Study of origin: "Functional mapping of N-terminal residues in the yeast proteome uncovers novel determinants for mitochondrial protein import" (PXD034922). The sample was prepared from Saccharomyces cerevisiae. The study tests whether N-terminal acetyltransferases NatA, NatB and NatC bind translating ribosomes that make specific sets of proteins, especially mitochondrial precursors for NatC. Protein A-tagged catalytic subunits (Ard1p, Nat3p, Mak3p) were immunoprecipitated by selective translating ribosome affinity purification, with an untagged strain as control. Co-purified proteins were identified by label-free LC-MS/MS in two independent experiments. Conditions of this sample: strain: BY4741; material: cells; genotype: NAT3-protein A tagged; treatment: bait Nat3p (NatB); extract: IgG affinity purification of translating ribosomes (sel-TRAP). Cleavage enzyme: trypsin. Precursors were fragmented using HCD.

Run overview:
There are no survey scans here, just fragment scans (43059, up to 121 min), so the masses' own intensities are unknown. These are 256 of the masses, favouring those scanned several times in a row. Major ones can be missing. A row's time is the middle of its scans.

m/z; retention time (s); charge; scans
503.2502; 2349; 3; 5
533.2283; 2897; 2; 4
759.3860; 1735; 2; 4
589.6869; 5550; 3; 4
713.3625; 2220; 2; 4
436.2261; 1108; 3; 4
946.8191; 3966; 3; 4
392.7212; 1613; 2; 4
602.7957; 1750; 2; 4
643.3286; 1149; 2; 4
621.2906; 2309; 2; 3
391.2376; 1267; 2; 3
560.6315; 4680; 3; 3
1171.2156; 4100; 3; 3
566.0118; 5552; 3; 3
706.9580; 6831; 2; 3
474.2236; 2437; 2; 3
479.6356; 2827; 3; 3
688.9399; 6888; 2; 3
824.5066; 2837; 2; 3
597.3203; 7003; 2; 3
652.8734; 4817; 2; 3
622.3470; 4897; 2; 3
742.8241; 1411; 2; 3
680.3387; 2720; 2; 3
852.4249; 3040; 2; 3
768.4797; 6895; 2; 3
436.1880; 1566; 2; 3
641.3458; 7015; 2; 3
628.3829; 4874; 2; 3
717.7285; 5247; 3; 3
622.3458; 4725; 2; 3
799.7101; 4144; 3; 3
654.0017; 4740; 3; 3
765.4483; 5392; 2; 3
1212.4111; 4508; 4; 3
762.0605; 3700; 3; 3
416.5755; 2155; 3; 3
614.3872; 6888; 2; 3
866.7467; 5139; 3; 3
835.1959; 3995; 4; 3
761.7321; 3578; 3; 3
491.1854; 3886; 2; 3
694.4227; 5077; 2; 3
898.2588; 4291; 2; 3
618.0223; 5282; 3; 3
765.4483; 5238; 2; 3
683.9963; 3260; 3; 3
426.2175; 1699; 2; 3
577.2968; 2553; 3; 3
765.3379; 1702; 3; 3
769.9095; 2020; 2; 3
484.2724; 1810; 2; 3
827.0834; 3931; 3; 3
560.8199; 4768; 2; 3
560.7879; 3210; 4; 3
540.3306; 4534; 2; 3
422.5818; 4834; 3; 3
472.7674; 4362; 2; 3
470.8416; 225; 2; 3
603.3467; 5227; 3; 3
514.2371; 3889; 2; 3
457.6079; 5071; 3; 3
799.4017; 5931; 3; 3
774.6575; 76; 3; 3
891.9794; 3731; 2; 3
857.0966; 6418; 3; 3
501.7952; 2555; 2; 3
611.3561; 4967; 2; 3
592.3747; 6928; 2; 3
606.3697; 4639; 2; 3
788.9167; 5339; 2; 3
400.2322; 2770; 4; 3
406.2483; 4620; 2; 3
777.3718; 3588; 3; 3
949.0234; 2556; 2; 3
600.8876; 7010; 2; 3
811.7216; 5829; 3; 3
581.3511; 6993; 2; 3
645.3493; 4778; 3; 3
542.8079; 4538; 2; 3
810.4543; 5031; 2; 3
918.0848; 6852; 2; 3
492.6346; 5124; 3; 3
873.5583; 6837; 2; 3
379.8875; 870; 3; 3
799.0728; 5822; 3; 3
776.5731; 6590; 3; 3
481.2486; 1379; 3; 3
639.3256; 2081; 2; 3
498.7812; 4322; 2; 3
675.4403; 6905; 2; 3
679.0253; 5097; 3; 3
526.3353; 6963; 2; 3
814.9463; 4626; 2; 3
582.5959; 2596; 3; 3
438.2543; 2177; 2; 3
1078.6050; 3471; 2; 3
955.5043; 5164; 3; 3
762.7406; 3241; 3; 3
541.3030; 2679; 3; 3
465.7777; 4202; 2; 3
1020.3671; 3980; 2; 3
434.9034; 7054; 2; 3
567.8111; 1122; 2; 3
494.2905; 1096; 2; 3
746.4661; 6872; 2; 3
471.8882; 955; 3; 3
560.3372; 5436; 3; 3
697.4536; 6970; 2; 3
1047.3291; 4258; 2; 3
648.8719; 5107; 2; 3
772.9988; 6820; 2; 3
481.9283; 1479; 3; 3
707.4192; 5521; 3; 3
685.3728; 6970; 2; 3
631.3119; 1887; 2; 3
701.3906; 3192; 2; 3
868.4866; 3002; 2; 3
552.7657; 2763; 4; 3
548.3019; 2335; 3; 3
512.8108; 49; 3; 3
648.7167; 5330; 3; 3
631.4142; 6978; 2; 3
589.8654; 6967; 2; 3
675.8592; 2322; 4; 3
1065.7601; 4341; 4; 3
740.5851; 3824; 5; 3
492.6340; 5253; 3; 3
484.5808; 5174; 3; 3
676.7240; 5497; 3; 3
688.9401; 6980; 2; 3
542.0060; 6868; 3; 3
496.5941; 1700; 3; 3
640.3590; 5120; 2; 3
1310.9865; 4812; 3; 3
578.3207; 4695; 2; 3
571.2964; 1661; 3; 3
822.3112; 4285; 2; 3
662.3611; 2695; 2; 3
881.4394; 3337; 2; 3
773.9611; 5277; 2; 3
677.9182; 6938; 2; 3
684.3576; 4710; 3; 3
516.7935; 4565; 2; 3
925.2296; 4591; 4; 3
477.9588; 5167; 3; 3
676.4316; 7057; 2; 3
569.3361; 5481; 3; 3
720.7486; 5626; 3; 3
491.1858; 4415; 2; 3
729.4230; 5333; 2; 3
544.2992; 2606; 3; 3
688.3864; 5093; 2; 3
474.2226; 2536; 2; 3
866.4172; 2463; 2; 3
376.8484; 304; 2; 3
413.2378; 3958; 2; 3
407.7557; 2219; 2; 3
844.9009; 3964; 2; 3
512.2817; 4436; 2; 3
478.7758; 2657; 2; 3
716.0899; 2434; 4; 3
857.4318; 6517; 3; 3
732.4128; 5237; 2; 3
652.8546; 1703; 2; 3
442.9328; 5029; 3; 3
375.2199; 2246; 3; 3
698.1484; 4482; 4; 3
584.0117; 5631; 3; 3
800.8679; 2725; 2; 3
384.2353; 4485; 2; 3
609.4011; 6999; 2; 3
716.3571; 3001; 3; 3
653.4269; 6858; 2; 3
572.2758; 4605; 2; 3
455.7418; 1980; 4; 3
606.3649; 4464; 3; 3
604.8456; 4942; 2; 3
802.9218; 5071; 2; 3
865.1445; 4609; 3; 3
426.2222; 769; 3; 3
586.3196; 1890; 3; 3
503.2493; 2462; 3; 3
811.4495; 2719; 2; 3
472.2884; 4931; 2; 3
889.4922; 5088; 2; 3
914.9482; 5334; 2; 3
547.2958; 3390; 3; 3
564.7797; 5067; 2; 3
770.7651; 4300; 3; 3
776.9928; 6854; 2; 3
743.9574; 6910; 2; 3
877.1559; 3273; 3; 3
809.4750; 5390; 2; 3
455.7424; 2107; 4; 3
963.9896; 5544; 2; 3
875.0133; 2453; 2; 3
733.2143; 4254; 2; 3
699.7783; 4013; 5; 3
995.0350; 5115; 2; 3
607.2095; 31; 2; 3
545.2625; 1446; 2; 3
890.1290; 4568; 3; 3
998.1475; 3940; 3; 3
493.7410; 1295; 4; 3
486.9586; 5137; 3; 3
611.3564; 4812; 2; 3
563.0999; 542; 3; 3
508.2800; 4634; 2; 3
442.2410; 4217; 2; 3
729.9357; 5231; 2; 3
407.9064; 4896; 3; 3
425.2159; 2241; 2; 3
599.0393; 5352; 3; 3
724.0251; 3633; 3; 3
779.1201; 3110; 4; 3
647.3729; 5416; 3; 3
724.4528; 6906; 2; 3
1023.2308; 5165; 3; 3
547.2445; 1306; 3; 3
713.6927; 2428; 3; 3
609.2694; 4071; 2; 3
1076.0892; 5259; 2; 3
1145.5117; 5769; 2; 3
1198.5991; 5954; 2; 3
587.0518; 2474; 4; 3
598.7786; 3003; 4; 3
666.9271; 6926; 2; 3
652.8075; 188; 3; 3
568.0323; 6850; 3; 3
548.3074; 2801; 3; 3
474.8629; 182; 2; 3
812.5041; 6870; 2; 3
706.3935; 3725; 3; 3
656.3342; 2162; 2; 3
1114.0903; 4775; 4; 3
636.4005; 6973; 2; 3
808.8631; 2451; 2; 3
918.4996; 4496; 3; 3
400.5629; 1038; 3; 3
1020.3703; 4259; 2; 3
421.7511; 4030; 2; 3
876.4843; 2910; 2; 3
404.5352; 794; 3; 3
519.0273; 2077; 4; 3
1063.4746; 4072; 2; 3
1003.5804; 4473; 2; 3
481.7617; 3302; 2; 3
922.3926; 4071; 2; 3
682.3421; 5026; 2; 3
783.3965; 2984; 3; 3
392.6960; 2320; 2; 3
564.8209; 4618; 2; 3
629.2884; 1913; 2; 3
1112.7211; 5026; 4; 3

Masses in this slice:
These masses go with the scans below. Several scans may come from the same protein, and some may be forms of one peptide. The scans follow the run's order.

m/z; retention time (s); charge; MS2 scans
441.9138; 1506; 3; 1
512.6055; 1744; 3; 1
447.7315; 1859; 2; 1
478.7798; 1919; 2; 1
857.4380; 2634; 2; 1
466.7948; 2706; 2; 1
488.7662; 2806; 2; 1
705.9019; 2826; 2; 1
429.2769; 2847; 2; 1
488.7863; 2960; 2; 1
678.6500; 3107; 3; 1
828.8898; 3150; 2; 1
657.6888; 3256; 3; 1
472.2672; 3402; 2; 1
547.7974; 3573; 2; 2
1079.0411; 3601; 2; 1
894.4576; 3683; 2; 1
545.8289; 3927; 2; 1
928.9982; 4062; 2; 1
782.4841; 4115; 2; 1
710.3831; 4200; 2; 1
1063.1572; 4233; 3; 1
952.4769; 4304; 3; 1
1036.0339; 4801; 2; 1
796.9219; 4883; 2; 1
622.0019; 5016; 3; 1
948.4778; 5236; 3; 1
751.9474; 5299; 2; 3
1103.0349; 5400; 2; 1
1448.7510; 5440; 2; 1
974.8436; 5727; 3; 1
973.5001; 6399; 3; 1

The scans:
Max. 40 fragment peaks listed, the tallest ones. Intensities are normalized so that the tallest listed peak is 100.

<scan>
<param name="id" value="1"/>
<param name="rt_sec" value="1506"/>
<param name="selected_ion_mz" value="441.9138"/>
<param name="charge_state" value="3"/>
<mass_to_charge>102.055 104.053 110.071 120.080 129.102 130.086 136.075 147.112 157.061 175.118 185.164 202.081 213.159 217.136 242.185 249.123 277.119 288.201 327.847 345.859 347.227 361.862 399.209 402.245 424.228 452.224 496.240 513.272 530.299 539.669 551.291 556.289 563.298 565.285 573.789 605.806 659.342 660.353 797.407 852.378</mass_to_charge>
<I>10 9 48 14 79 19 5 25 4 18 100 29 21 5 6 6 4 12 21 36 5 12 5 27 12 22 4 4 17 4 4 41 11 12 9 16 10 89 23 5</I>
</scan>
Peak annotations: [(147.112, "y1 +K"), (347.227, "y3 +SL"), (563.298, "y5 +SE"), (660.353, "y6 +P"), (797.407, "y7 +H"), (399.209, "y7^2+"), (556.289, "y10^2+ +SNL"), (213.159, "b2 +LV"), (129.102, "y1-18"), (130.086, "y1-17"), (242.185, "y2-18"), (185.164, "a2"), (202.081, "int SN"), (452.224, "int SNLH"), (102.055, "immonium E"), (110.071, "immonium H")]
Possible identities:
- LVSNLHPSESLK - 0.99

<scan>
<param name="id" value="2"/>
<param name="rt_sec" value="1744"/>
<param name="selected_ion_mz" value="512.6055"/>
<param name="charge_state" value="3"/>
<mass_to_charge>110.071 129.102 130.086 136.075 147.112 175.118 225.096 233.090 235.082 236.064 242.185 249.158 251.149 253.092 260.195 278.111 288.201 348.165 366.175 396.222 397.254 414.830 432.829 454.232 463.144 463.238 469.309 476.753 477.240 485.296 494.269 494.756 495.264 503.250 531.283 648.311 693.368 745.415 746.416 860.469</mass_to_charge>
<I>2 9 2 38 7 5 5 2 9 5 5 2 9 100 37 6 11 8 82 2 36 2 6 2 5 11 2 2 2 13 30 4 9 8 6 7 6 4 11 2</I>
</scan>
Peak annotations: [(147.112, "y1 +K"), (260.195, "y2 +L"), (648.311, "y6"), (242.185, "b2 +KL"), (469.309, "b4 +NI"), (129.102, "y1-18"), (130.086, "y1-17"), (136.075, "immonium Y")]
Possible identities:
- KLNIYQQSEGDLK - 0.90

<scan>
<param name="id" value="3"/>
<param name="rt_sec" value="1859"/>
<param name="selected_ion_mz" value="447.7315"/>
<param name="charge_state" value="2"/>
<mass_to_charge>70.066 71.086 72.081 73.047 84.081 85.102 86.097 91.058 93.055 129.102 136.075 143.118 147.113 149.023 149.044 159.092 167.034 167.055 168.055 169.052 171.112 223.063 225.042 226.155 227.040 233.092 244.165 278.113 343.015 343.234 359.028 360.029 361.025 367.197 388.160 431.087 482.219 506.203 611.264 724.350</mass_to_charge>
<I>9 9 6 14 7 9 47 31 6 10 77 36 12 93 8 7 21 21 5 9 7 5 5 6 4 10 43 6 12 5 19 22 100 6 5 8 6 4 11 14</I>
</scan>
Peak annotations: [(147.113, "y1 +K"), (367.197, "y3 +GY"), (482.219, "y4 +D"), (611.264, "y5 +E"), (724.350, "y6 +I"), (171.112, "b2 +GL"), (129.102, "y1-18"), (143.118, "a2"), (84.081, "immonium K-17"), (86.097, "immonium L/I"), (136.075, "immonium Y")]
Possible identities:
- GLIEDGYK - 0.99

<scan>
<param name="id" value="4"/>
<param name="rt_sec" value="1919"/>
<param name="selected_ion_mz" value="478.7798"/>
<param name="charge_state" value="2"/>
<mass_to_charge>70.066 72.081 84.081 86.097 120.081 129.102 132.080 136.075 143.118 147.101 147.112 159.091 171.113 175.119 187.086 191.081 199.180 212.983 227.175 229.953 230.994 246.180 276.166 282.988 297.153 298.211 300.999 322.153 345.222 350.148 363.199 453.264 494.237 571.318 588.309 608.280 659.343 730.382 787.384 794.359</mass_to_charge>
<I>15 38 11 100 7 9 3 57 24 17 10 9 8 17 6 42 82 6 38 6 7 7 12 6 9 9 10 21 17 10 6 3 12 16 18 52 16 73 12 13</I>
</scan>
Peak annotations: [(175.119, "y1 +R"), (345.222, "y3 +GL"), (588.309, "y6 +GAD"), (659.343, "y7 +A"), (730.382, "y8 +A"), (227.175, "b2 +LI"), (298.211, "b3 +A"), (199.180, "a2"), (143.118, "int GL-28"), (171.113, "int GL"), (86.097, "immonium L/I")]
Possible identities:
- LIAAGADGLR - 0.99

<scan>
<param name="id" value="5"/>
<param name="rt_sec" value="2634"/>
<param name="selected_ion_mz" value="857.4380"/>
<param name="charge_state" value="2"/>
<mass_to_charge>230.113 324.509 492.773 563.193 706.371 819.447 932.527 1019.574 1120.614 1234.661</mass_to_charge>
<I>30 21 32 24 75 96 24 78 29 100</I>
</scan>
Peak annotations: [(706.371, "y6"), (819.447, "y7 +I"), (932.527, "y8 +I"), (1019.574, "y9 +S"), (1120.614, "y10 +T"), (1234.661, "y11 +N"), (230.113, "int TQ")]
Possible identities:
- YSTQNTSIISTTIER - 0.90

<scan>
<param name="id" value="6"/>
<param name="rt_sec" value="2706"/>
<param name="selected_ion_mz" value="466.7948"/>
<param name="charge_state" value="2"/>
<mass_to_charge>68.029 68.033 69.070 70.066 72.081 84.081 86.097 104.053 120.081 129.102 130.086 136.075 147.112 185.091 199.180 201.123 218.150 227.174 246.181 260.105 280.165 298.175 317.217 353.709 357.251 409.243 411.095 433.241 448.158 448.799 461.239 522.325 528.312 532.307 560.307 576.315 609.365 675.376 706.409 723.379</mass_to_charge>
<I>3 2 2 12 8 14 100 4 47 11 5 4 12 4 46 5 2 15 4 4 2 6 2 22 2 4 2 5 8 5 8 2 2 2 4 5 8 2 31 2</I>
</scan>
Peak annotations: [(147.112, "y1 +K"), (246.181, "y2 +V"), (409.243, "y3 +Y"), (522.325, "y4 +L"), (609.365, "y5 +S"), (706.409, "y6 +P"), (353.709, "y6^2+"), (227.174, "b2 +IL"), (129.102, "y1-18"), (130.086, "y1-17"), (199.180, "a2"), (185.091, "int PS"), (201.123, "int SL"), (280.165, "int LPS-18"), (298.175, "int LPS"), (461.239, "int PSLY"), (560.307, "int PSLYV"), (70.066, "immonium P"), (72.081, "immonium V"), (84.081, "immonium K-17"), (86.097, "immonium L/I"), (136.075, "immonium Y")]
Possible identities:
- ILPSLYVK - 0.99

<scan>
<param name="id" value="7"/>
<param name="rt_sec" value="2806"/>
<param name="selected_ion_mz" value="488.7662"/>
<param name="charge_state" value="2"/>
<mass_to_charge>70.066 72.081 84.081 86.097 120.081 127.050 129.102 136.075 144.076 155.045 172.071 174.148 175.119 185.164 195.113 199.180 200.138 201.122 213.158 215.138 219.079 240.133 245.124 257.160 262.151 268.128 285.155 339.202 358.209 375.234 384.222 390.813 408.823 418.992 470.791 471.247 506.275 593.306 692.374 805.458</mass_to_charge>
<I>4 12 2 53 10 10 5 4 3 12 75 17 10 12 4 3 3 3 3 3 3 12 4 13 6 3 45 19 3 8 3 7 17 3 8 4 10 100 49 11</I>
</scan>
Peak annotations: [(175.119, "y1 +R"), (262.151, "y2 +S"), (375.234, "y3 +L"), (506.275, "y4 +M"), (593.306, "y5 +S"), (692.374, "y6 +V"), (805.458, "y7 +L"), (172.071, "b2 +GN"), (285.155, "b3 +L"), (384.222, "b4 +V"), (245.124, "y2-17"), (358.209, "y3-17"), (155.045, "b2-17"), (268.128, "b3-17"), (144.076, "a2"), (257.160, "a3"), (185.164, "int LV-28"), (201.122, "int LS"), (213.158, "int LV"), (219.079, "int SM"), (72.081, "immonium V"), (86.097, "immonium L/I")]
Possible identities:
- GNLVSMLSR - 0.99

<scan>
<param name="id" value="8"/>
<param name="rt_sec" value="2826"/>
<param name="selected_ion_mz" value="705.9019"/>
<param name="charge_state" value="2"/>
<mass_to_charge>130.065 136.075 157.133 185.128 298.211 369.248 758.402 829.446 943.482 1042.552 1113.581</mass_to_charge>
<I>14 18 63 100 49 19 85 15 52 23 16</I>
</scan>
Peak annotations: [(758.402, "y7"), (829.446, "y8 +A"), (943.482, "y9 +N"), (1042.552, "y10 +V"), (1113.581, "y11 +A"), (185.128, "b2 +AI"), (298.211, "b3 +L"), (369.248, "b4 +A"), (157.133, "a2")]
Possible identities:
- AILAVNAPQISADK - 0.90

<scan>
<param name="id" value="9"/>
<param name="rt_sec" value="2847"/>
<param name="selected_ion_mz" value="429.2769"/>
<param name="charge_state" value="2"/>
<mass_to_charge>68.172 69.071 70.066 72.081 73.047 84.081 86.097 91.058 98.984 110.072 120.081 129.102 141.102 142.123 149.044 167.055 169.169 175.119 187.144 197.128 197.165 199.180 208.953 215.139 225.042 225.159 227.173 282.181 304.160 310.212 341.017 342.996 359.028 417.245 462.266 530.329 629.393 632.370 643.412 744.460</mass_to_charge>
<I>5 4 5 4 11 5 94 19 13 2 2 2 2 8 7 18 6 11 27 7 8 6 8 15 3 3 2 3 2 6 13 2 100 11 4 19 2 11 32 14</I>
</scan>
Peak annotations: [(175.119, "y1 +R"), (304.160, "y2 +E"), (417.245, "y3 +I"), (530.329, "y4 +L"), (643.412, "y5 +I"), (744.460, "y6 +T"), (215.139, "b2 +IT"), (197.128, "b2-18"), (310.212, "b3-18"), (187.144, "a2"), (199.180, "int IL-28"), (227.173, "int IL"), (86.097, "immonium L/I")]
Possible identities:
- ITILIER - 0.50
- ITLLLER - 0.50
These differ only by I and L, which have the same mass.

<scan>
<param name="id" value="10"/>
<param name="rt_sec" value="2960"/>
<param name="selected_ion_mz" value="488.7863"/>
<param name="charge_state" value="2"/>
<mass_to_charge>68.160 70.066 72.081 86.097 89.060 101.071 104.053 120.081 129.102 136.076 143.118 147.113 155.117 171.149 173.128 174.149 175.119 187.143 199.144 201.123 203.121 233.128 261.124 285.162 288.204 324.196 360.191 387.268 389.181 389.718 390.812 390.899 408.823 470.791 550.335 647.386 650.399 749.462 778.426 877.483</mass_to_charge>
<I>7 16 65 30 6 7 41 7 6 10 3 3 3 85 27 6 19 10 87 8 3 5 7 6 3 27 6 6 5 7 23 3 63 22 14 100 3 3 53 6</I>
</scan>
Peak annotations: [(175.119, "y1 +R"), (288.204, "y2 +L"), (387.268, "y3 +V"), (550.335, "y4 +Y"), (647.386, "y5 +P"), (324.196, "y5^2+"), (778.426, "y6 +M"), (389.718, "y6^2+"), (877.483, "y7 +V"), (199.144, "b2 +VV"), (171.149, "a2"), (233.128, "int PY-28"), (261.124, "int PY"), (360.191, "int PYV"), (70.066, "immonium P"), (72.081, "immonium V"), (86.097, "immonium L/I"), (104.053, "immonium M"), (136.076, "immonium Y")]
Possible identities:
- VVMPYVLR - 0.99

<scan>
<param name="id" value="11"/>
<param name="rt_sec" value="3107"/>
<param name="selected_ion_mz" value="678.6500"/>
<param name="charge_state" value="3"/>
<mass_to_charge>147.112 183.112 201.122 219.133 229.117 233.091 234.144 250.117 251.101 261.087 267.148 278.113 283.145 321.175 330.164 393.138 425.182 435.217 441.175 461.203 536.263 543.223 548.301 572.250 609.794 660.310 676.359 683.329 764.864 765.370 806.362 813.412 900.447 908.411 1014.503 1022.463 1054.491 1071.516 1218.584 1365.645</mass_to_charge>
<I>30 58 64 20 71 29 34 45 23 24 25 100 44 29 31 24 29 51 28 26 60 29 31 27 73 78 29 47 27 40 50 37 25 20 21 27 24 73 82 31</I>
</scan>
Peak annotations: [(147.112, "y1 +K"), (234.144, "y2 +S"), (321.175, "y3 +S"), (435.217, "y4 +N"), (548.301, "y5 +I"), (676.359, "y6 +Q"), (813.412, "y7 +H"), (900.447, "y8 +S"), (1014.503, "y9 +N"), (1071.516, "y10 +G"), (536.263, "y10^2+"), (1218.584, "y11 +F"), (609.794, "y11^2+"), (1365.645, "y12 +F"), (683.329, "y12^2+"), (764.864, "y13^2+ +Y"), (229.117, "b2 +LD"), (1054.491, "y10-17"), (201.122, "a2"), (250.117, "int YN-28"), (278.113, "int YN"), (393.138, "int DYN"), (425.182, "int NYF"), (441.175, "int YNY"), (572.250, "int NYFF"), (765.370, "y13^2+ M+1")]
Possible identities:
- LDYNYFFGNSHQINSSK - 0.99

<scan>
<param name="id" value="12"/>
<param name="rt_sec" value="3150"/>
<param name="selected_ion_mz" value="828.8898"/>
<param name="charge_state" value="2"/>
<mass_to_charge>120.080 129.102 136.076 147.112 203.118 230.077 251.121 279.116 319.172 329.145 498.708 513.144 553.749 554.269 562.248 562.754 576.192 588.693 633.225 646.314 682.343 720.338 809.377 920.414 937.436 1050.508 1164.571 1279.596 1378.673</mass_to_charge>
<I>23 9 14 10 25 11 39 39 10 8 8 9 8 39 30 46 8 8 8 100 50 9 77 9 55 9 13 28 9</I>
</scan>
Peak annotations: [(319.172, "y3 +SGR"), (646.314, "y6 +PTE"), (809.377, "y7 +Y"), (937.436, "y8 +Q"), (1050.508, "y9 +L"), (1164.571, "y10 +N"), (1279.596, "y11 +D"), (1378.673, "y12 +V"), (279.116, "b2 +FM"), (720.338, "b6"), (920.414, "y8-17"), (251.121, "a2"), (230.077, "int DN"), (329.145, "int VDN"), (120.080, "immonium F"), (136.076, "immonium Y")]
Possible identities:
- FMVDNLQYPTESGR - 0.99

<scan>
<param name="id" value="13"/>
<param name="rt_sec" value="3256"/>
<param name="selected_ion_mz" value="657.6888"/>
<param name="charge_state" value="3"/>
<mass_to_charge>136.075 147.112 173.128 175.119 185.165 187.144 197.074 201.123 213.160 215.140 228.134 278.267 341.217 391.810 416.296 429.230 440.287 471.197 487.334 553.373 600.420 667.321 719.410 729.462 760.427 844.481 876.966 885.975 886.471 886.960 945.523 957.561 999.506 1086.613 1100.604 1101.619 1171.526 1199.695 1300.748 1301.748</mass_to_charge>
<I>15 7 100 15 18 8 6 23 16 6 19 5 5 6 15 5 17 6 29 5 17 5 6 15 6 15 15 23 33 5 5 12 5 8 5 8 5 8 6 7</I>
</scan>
Peak annotations: [(175.119, "y1 +R"), (416.296, "y3 +IK"), (487.334, "y4 +A"), (600.420, "y5 +L"), (729.462, "y6 +E"), (844.481, "y7 +D"), (957.561, "y8 +L"), (1086.613, "y9 +E"), (1199.695, "y10 +I"), (1300.748, "y11 +T"), (719.410, "y12^2+ +H"), (885.975, "y15^2+ +GFE"), (201.123, "b2 +SI"), (876.966, "y15-18^2+"), (173.128, "a2"), (187.144, "int TI-28"), (215.140, "int TI"), (471.197, "int GFEH"), (886.471, "y15^2+ M+1"), (1301.748, "y11 M+1")]
Possible identities:
- SIGFEHTIELDELAIKR - 0.99

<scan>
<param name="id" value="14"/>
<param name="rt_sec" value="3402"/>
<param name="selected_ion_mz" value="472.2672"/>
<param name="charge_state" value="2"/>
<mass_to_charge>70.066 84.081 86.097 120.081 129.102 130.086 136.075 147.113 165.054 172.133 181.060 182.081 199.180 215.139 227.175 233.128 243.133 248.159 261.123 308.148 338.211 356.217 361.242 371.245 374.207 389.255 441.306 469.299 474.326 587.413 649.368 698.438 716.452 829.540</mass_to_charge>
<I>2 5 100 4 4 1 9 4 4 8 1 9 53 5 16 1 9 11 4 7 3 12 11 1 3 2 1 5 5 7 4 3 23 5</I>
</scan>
Peak annotations: [(182.081, "y1 +Y"), (389.255, "b3 +KFI"), (649.368, "b5 +PY"), (371.245, "b3-18"), (374.207, "int IPY"), (70.066, "immonium P"), (84.081, "immonium K-17"), (86.097, "immonium L/I"), (120.081, "immonium F"), (136.075, "immonium Y")]
Possible identities:
- KFIPYLY - 0.50

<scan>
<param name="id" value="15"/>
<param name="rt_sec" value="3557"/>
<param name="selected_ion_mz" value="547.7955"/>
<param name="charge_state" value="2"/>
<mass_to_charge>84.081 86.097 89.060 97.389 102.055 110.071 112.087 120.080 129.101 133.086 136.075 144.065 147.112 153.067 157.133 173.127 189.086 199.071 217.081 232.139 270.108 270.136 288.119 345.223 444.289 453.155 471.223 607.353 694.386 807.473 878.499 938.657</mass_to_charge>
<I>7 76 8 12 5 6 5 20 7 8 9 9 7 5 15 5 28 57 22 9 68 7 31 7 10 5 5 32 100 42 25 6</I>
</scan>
Peak annotations: [(232.139, "y2 +GR"), (345.223, "y3 +L"), (444.289, "y4 +V"), (607.353, "y5 +Y"), (694.386, "y6 +S"), (807.473, "y7 +L"), (878.499, "y8 +A"), (217.081, "b2 +DT"), (288.119, "b3 +A"), (199.071, "b2-18"), (270.108, "b3-18"), (189.086, "a2"), (86.097, "immonium L/I"), (112.087, "immonium R-17"), (136.075, "immonium Y")]
Possible identities:
- DTALSYVLGR - 0.99

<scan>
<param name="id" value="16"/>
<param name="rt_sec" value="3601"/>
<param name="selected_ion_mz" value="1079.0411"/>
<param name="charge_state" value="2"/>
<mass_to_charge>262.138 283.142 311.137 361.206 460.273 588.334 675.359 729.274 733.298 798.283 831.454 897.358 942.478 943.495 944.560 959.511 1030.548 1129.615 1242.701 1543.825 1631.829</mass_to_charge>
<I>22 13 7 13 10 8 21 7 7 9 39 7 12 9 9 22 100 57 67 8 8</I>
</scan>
Peak annotations: [(262.138, "y2 +DK"), (361.206, "y3 +V"), (460.273, "y4 +V"), (588.334, "y6 +GA"), (675.359, "y7 +S"), (831.454, "y9 +GV"), (959.511, "y10 +Q"), (1030.548, "y11 +A"), (1129.615, "y12 +V"), (1242.701, "y13 +L"), (1543.825, "y16 +DSV"), (311.137, "b2 +YF"), (729.274, "b6"), (942.478, "y10-17"), (798.283, "b7-18"), (897.358, "b8-18"), (283.142, "a2")]
Possible identities:
- YFSESDSVLVAQGVSGAVVDK - 0.99

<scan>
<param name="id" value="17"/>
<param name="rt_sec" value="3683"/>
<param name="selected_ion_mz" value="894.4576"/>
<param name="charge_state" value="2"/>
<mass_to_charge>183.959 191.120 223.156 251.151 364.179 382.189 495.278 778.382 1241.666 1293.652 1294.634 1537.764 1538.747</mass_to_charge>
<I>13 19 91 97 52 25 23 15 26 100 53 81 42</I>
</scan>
Peak annotations: [(1293.652, "y11"), (1537.764, "y13 +ML"), (251.151, "b2 +HI"), (382.189, "b3 +M"), (495.278, "b4 +L"), (364.179, "b3-18"), (223.156, "a2")]
Possible identities:
- HIMLPELYDIADTTR - 0.60

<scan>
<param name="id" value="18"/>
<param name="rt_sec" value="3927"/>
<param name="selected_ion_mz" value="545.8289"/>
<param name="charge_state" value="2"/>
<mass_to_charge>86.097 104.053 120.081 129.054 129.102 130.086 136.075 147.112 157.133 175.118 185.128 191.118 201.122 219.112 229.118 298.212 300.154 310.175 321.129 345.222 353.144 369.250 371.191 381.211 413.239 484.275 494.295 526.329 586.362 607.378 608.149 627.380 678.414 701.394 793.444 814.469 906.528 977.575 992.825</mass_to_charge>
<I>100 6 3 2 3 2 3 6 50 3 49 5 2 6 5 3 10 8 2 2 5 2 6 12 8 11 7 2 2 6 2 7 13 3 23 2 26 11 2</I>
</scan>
Peak annotations: [(147.112, "y1 +K"), (310.175, "y2 +Y"), (381.211, "y3 +A"), (494.295, "y4 +L"), (607.378, "y5 +L"), (678.414, "y6 +A"), (793.444, "y7 +D"), (906.528, "y8 +L"), (185.128, "b2 +LA"), (298.212, "b3 +L"), (413.239, "b4 +D"), (484.275, "b5 +A"), (129.102, "y1-18"), (130.086, "y1-17"), (157.133, "a2"), (201.122, "int LD-28"), (229.118, "int LD"), (300.154, "int ALD"), (369.250, "int ALLA"), (371.191, "int ALDA"), (86.097, "immonium L/I"), (136.075, "immonium Y")]
Possible identities:
- LALDALLAYK - 0.99

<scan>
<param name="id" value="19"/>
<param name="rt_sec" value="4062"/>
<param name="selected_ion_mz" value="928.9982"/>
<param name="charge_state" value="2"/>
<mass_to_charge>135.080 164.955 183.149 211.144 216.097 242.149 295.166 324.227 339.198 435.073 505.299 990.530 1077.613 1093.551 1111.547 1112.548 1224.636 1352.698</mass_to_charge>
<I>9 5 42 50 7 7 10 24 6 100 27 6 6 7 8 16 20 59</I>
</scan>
Peak annotations: [(295.166, "y2 +IY"), (505.299, "y4 +PL"), (216.097, "b2 +TN"), (1111.547, "b10"), (1224.636, "b11 +L"), (1352.698, "b12 +Q"), (1093.551, "b10-18"), (324.227, "int PLI")]
Possible identities:
- TNFPLHTNSVLQPLIY - 0.90

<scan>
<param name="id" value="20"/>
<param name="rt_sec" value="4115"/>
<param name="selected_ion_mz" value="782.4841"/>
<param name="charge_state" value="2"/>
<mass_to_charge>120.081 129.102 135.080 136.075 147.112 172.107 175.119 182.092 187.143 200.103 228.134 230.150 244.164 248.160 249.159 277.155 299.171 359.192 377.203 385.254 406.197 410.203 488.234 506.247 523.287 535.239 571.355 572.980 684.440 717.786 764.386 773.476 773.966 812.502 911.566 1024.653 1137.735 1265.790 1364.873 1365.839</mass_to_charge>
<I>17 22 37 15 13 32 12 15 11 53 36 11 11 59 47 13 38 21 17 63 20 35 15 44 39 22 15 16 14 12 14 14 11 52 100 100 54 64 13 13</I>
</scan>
Peak annotations: [(175.119, "y1 +R"), (385.254, "y3 +PL"), (571.355, "y5 +SV"), (684.440, "y6 +L"), (812.502, "y7 +Q"), (911.566, "y8 +V"), (1024.653, "y9 +I"), (1137.735, "y10 +L"), (1265.790, "y11 +Q"), (200.103, "b2 +QA"), (299.171, "b3 +V"), (182.092, "b2-18"), (410.203, "b4-17"), (523.287, "b5-17"), (172.107, "a2"), (773.476, "p-18^2+"), (773.966, "p-17^2+"), (228.134, "int VQ")]
Possible identities:
- QAVQLIVQLSVPLR - 0.99

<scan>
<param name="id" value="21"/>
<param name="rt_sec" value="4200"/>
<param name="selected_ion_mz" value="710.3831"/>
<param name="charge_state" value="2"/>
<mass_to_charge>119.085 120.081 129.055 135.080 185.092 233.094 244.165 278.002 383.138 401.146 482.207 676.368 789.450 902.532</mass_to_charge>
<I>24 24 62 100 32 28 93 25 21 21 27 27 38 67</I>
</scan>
Peak annotations: [(244.165, "y2 +PK"), (676.368, "y6"), (789.450, "y7 +I"), (902.532, "y8 +L"), (401.146, "b4-18"), (233.094, "a2")]
Possible identities:
- EMASVLISTMLPK - 0.90

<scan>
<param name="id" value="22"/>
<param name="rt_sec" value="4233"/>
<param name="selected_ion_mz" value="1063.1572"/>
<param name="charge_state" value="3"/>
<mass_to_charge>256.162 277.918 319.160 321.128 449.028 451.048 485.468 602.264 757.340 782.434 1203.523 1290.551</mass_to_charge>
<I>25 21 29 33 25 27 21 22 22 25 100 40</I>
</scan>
Peak annotations: [(319.160, "y3 +DGK"), (757.340, "y6 +FYQ"), (1203.523, "y10"), (602.264, "y10^2+"), (1290.551, "y11 +S"), (256.162, "b3 +ALA"), (782.434, "b9-18")]
Possible identities:
- ALALGSSTVMMGGM(+15.99)LAGTTESPGEYFYQDGK as its M+2 isotope - 0.25
- ALALGSSTVMM(+15.99)GGMLAGTTESPGEYFYQDGK as its M+2 isotope - 0.20
- ALALGSSTVM(+15.99)MGGMLAGTTESPGEYFYQDGK as its M+2 isotope - 0.15
Positional isomers that this scan does not fully resolve.

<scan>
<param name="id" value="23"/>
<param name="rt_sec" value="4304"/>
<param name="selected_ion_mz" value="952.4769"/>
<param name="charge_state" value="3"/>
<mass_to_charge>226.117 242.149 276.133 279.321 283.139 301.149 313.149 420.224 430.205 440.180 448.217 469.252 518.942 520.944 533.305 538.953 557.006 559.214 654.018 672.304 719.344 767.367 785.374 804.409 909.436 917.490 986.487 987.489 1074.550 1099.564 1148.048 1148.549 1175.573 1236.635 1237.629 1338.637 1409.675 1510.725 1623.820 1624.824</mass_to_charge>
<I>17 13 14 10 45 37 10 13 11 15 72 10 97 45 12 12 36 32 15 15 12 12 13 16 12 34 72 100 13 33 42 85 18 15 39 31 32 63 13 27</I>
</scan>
Peak annotations: [(469.252, "y4"), (719.344, "y6 +SY"), (1175.573, "y10"), (1338.637, "y11 +Y"), (1409.675, "y12 +A"), (1510.725, "y13 +T"), (1623.820, "y14 +L"), (1148.048, "y20^2+"), (301.149, "b3 +ATQ"), (448.217, "b4 +F"), (283.139, "b3-18"), (430.205, "b4-18"), (420.224, "a4"), (313.149, "int PQS"), (559.214, "int PQSMD"), (672.304, "int PQSMDL"), (1148.549, "y20^2+ M+1")]
Possible identities:
- ATQFIPQSMDLLTAYTNLQSYHNAK - 0.90

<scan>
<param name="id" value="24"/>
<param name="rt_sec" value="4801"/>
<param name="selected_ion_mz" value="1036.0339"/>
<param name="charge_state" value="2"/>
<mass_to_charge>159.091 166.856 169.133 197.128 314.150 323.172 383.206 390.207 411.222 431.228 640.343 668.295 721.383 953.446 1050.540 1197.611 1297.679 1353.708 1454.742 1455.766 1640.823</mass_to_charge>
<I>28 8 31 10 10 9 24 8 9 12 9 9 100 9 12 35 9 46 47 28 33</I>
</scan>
Peak annotations: [(411.222, "y3 +YTK"), (721.383, "y6 +PNV"), (1050.540, "y9 +DTL"), (1197.611, "y10 +F"), (1353.708, "y12 +GV"), (1454.742, "y13 +T"), (1640.823, "y14 +W"), (431.228, "b4"), (314.150, "b3-18"), (169.133, "int PV-28"), (197.128, "int PV"), (383.206, "int PVW"), (640.343, "int PVWTGV"), (159.091, "immonium W")]
Possible identities:
- FSPVWTGVFDTLPNVYTK - 0.90

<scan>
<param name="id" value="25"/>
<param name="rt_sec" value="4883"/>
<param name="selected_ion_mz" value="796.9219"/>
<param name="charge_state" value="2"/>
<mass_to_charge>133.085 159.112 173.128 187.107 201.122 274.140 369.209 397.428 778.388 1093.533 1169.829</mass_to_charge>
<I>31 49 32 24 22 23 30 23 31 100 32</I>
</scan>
Peak annotations: [(778.388, "y6"), (1093.533, "y9 +SDI"), (187.107, "b2 +SV"), (274.140, "b3 +S"), (369.209, "b4-18"), (159.112, "a2"), (173.128, "int SL-28"), (201.122, "int SL")]
Possible identities:
- SVSLLSDIWMNISK - 0.90

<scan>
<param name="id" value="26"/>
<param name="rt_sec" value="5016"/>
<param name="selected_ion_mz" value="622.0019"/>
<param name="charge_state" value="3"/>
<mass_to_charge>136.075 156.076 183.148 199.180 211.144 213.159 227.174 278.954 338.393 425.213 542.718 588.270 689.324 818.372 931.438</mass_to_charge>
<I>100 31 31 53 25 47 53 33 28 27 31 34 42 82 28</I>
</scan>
Peak annotations: [(425.213, "y3 +YSR"), (588.270, "y4 +Y"), (689.324, "y5 +T"), (818.372, "y6 +E"), (931.438, "y7 +L"), (227.174, "b2 +IL"), (199.180, "a2"), (183.148, "int LP-28"), (211.144, "int LP"), (136.075, "immonium Y")]
Possible identities:
- ILLPLYGYLETYYSR - 0.90

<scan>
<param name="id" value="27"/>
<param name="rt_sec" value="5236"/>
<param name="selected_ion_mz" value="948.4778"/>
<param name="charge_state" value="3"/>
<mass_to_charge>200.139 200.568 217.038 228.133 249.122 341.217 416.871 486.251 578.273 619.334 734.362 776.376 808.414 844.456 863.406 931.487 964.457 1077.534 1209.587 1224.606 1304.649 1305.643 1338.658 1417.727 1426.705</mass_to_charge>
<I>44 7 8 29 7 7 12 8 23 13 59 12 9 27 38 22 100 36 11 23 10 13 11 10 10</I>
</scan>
Peak annotations: [(619.334, "y6"), (734.362, "y7 +N(+0.98)"), (863.406, "y8 +E"), (964.457, "y9 +T"), (1077.534, "y10 +L"), (1224.606, "y11 +F"), (1426.705, "y13 +TT"), (228.133, "b2 +NL"), (341.217, "b3 +L"), (1304.649, "b11"), (1417.727, "b12 +I"), (931.487, "b16-18^2+"), (200.139, "a2"), (249.122, "int TF"), (486.251, "int KDEI"), (1305.643, "b11 M+1")]
Possible identities:
- NLLDDTLFKDEITTFLTEN(+0.98)GSQSIK - 0.90

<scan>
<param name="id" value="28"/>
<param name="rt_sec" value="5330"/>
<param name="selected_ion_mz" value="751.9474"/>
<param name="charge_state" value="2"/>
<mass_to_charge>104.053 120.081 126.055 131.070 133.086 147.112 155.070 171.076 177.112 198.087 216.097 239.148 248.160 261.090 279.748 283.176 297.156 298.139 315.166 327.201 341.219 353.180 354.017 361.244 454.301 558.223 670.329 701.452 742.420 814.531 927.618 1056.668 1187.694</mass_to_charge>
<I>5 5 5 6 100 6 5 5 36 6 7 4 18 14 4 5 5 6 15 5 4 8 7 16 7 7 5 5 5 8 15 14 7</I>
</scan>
Peak annotations: [(147.112, "y1 +K"), (248.160, "y2 +T"), (361.244, "y3 +I"), (701.452, "y6 +NLI"), (814.531, "y7 +I"), (927.618, "y8 +L"), (1056.668, "y9 +E"), (1187.694, "y10 +M"), (216.097, "b2 +QS"), (315.166, "b3 +V"), (198.087, "b2-18"), (297.156, "b3-18"), (298.139, "b3-17"), (558.223, "b5-17"), (670.329, "b6-18"), (742.420, "p-18^2+"), (261.090, "int ME"), (341.219, "int LIN"), (454.301, "int LINL"), (104.053, "immonium M")]
Possible identities:
- QSVMELINLIITK as its M+1 isotope - 0.90

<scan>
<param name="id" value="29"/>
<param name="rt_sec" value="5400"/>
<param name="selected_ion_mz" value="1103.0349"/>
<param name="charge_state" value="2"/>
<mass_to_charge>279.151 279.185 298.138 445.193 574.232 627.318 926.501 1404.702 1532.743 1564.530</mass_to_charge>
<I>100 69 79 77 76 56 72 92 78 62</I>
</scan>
Peak annotations: [(627.318, "y5"), (926.501, "y8 +SVL"), (1404.702, "y12"), (1532.743, "y13 +Q"), (445.193, "b4"), (574.232, "b5 +E"), (298.138, "b3-18")]
Possible identities:
- DSLEEVQSEYVSVLSYMVK - 0.90

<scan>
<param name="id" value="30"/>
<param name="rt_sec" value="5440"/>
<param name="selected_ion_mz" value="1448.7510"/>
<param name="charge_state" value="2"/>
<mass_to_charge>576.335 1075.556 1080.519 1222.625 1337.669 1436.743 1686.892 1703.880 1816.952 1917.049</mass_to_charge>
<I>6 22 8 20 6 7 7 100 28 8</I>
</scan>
Peak annotations: [(576.335, "y5"), (1075.556, "y10"), (1222.625, "y11 +F"), (1337.669, "y12 +D"), (1436.743, "y13 +V"), (1703.880, "y16 +PGL"), (1816.952, "y17 +L"), (1080.519, "b10"), (1686.892, "y16-17")]
Possible identities:
- GGLTYNDFLVLPGLVDFPSSEVSLQTK - 0.90

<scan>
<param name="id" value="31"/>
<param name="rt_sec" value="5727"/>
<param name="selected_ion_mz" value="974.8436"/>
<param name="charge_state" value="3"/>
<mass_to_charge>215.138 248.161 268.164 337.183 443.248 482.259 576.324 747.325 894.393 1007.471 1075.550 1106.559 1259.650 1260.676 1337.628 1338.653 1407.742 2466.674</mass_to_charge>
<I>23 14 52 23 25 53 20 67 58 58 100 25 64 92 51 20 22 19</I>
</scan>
Peak annotations: [(248.161, "y2 +TK"), (576.324, "y5 +SLQ"), (1075.550, "y10"), (1337.628, "y12 +DF"), (747.325, "b7"), (894.393, "b8 +F"), (1007.471, "b9 +L"), (1106.559, "b10 +V"), (337.183, "b4-18"), (215.138, "int LT"), (268.164, "int LPG"), (482.259, "int PGLVD")]
Possible identities:
- (+26.02)-GGLTYNDFLVLPGLVDFPSSEVSLQTK - 0.35

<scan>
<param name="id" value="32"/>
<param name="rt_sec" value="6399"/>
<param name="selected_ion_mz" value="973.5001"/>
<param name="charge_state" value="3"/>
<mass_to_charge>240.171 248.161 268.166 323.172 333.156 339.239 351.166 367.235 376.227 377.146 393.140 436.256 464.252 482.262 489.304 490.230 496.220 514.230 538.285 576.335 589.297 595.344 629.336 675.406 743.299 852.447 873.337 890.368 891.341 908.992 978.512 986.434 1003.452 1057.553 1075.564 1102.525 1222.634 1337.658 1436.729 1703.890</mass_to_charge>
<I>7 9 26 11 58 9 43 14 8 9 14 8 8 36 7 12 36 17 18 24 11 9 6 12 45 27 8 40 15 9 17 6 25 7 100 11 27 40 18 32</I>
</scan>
Peak annotations: none
Possible identities: unassigned

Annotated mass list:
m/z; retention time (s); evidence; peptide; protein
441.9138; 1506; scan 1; LVSNLHPSESLK; UTP20
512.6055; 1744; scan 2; KLNIYQQSEGDLK; NOP16
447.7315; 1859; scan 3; GLIEDGYK; UTP20
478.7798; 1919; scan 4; LIAAGADGLR; IMD3 (or a close relative)
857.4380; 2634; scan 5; YSTQNTSIISTTIER; UTP20
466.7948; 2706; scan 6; ILPSLYVK; UTP20
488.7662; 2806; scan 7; GNLVSMLSR; IMD3 (or a close relative)
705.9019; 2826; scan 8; AILAVNAPQISADK; UTP20
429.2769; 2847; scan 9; ITILIER (I or L uncertain); UTP20 (or a close relative)
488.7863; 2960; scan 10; VVMPYVLR; UTP20
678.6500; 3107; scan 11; LDYNYFFGNSHQINSSK; UTP20
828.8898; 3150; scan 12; FMVDNLQYPTESGR; UTP20
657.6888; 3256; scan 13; SIGFEHTIELDELAIKR; UTP20
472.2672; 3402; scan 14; KFIPYLY (uncertain); IMD3 (or a close relative), if the peptide is right
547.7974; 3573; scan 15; DTALSYVLGR; UTP20
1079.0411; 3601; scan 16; YFSESDSVLVAQGVSGAVVDK; IMD3 (or a close relative)
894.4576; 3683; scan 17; HIMLPELYDIADTTR (uncertain); UTP20, if the peptide is right
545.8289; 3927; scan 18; LALDALLAYK; UTP20
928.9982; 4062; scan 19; TNFPLHTNSVLQPLIY; UTP20
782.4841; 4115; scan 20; QAVQLIVQLSVPLR; UTP20
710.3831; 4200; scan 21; EMASVLISTMLPK; UTP20
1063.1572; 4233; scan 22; ALALGSSTVMMGGM(+15.99)LAGTTESPGEYFYQDGK as its M+2 isotope (only a guess); IMD3 (or a close relative), if the peptide is right
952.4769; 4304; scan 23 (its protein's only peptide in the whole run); ATQFIPQSMDLLTAYTNLQSYHNAK; PRP6 (rests on one peptide)
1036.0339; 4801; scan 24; FSPVWTGVFDTLPNVYTK; UTP20
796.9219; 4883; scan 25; SVSLLSDIWMNISK; UTP20
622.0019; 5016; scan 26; ILLPLYGYLETYYSR; UTP20
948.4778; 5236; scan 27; NLLDDTLFKDEITTFLTEN(+0.98)GSQSIK; UTP20
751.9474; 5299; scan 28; QSVMELINLIITK as its M+1 isotope; UTP20
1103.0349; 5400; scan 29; DSLEEVQSEYVSVLSYMVK; UTP20
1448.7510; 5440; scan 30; GGLTYNDFLVLPGLVDFPSSEVSLQTK; IMD3
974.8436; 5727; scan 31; (+26.02)-GGLTYNDFLVLPGLVDFPSSEVSLQTK (only a guess); IMD3, if the peptide is right
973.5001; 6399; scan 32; unlabelled; -

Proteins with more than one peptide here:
- Scans 1, 3, 5, 6, 8, 9, 10, 11, 12, 13, 15, 18, 19, 20, 21, 24, 25, 26, 27, 28 and 29: 21 peptides of U3 small nucleolar RNA-associated protein 20 (UTP20, P35194). These scans cover residues 271-284, 336-342, 561-572, 674-691, 750-764, 868-877, 890-914, 920-927, 972-988, 1013-1028, 1181-1188, 1330-1337, 1408-1426, 1543-1556, 1976-1985, 2063-2089, 2120-2132, 2171-2187, 2383-2397 and 2449-2462 of its 2493 residues. 1 of the peptides could also come from a close relative. Scan 17 may belong here too.
- Scans 4, 7, 16 and 30: 4 peptides of Inosine-5'-monophosphate dehydrogenase 3 (IMD3, P50095). These scans cover residues 35-61, 219-227, 317-326 and 438-458 of its 523 residues. 3 of the peptides could also come from a close relative. Scans 14, 22 and 31 may belong here too.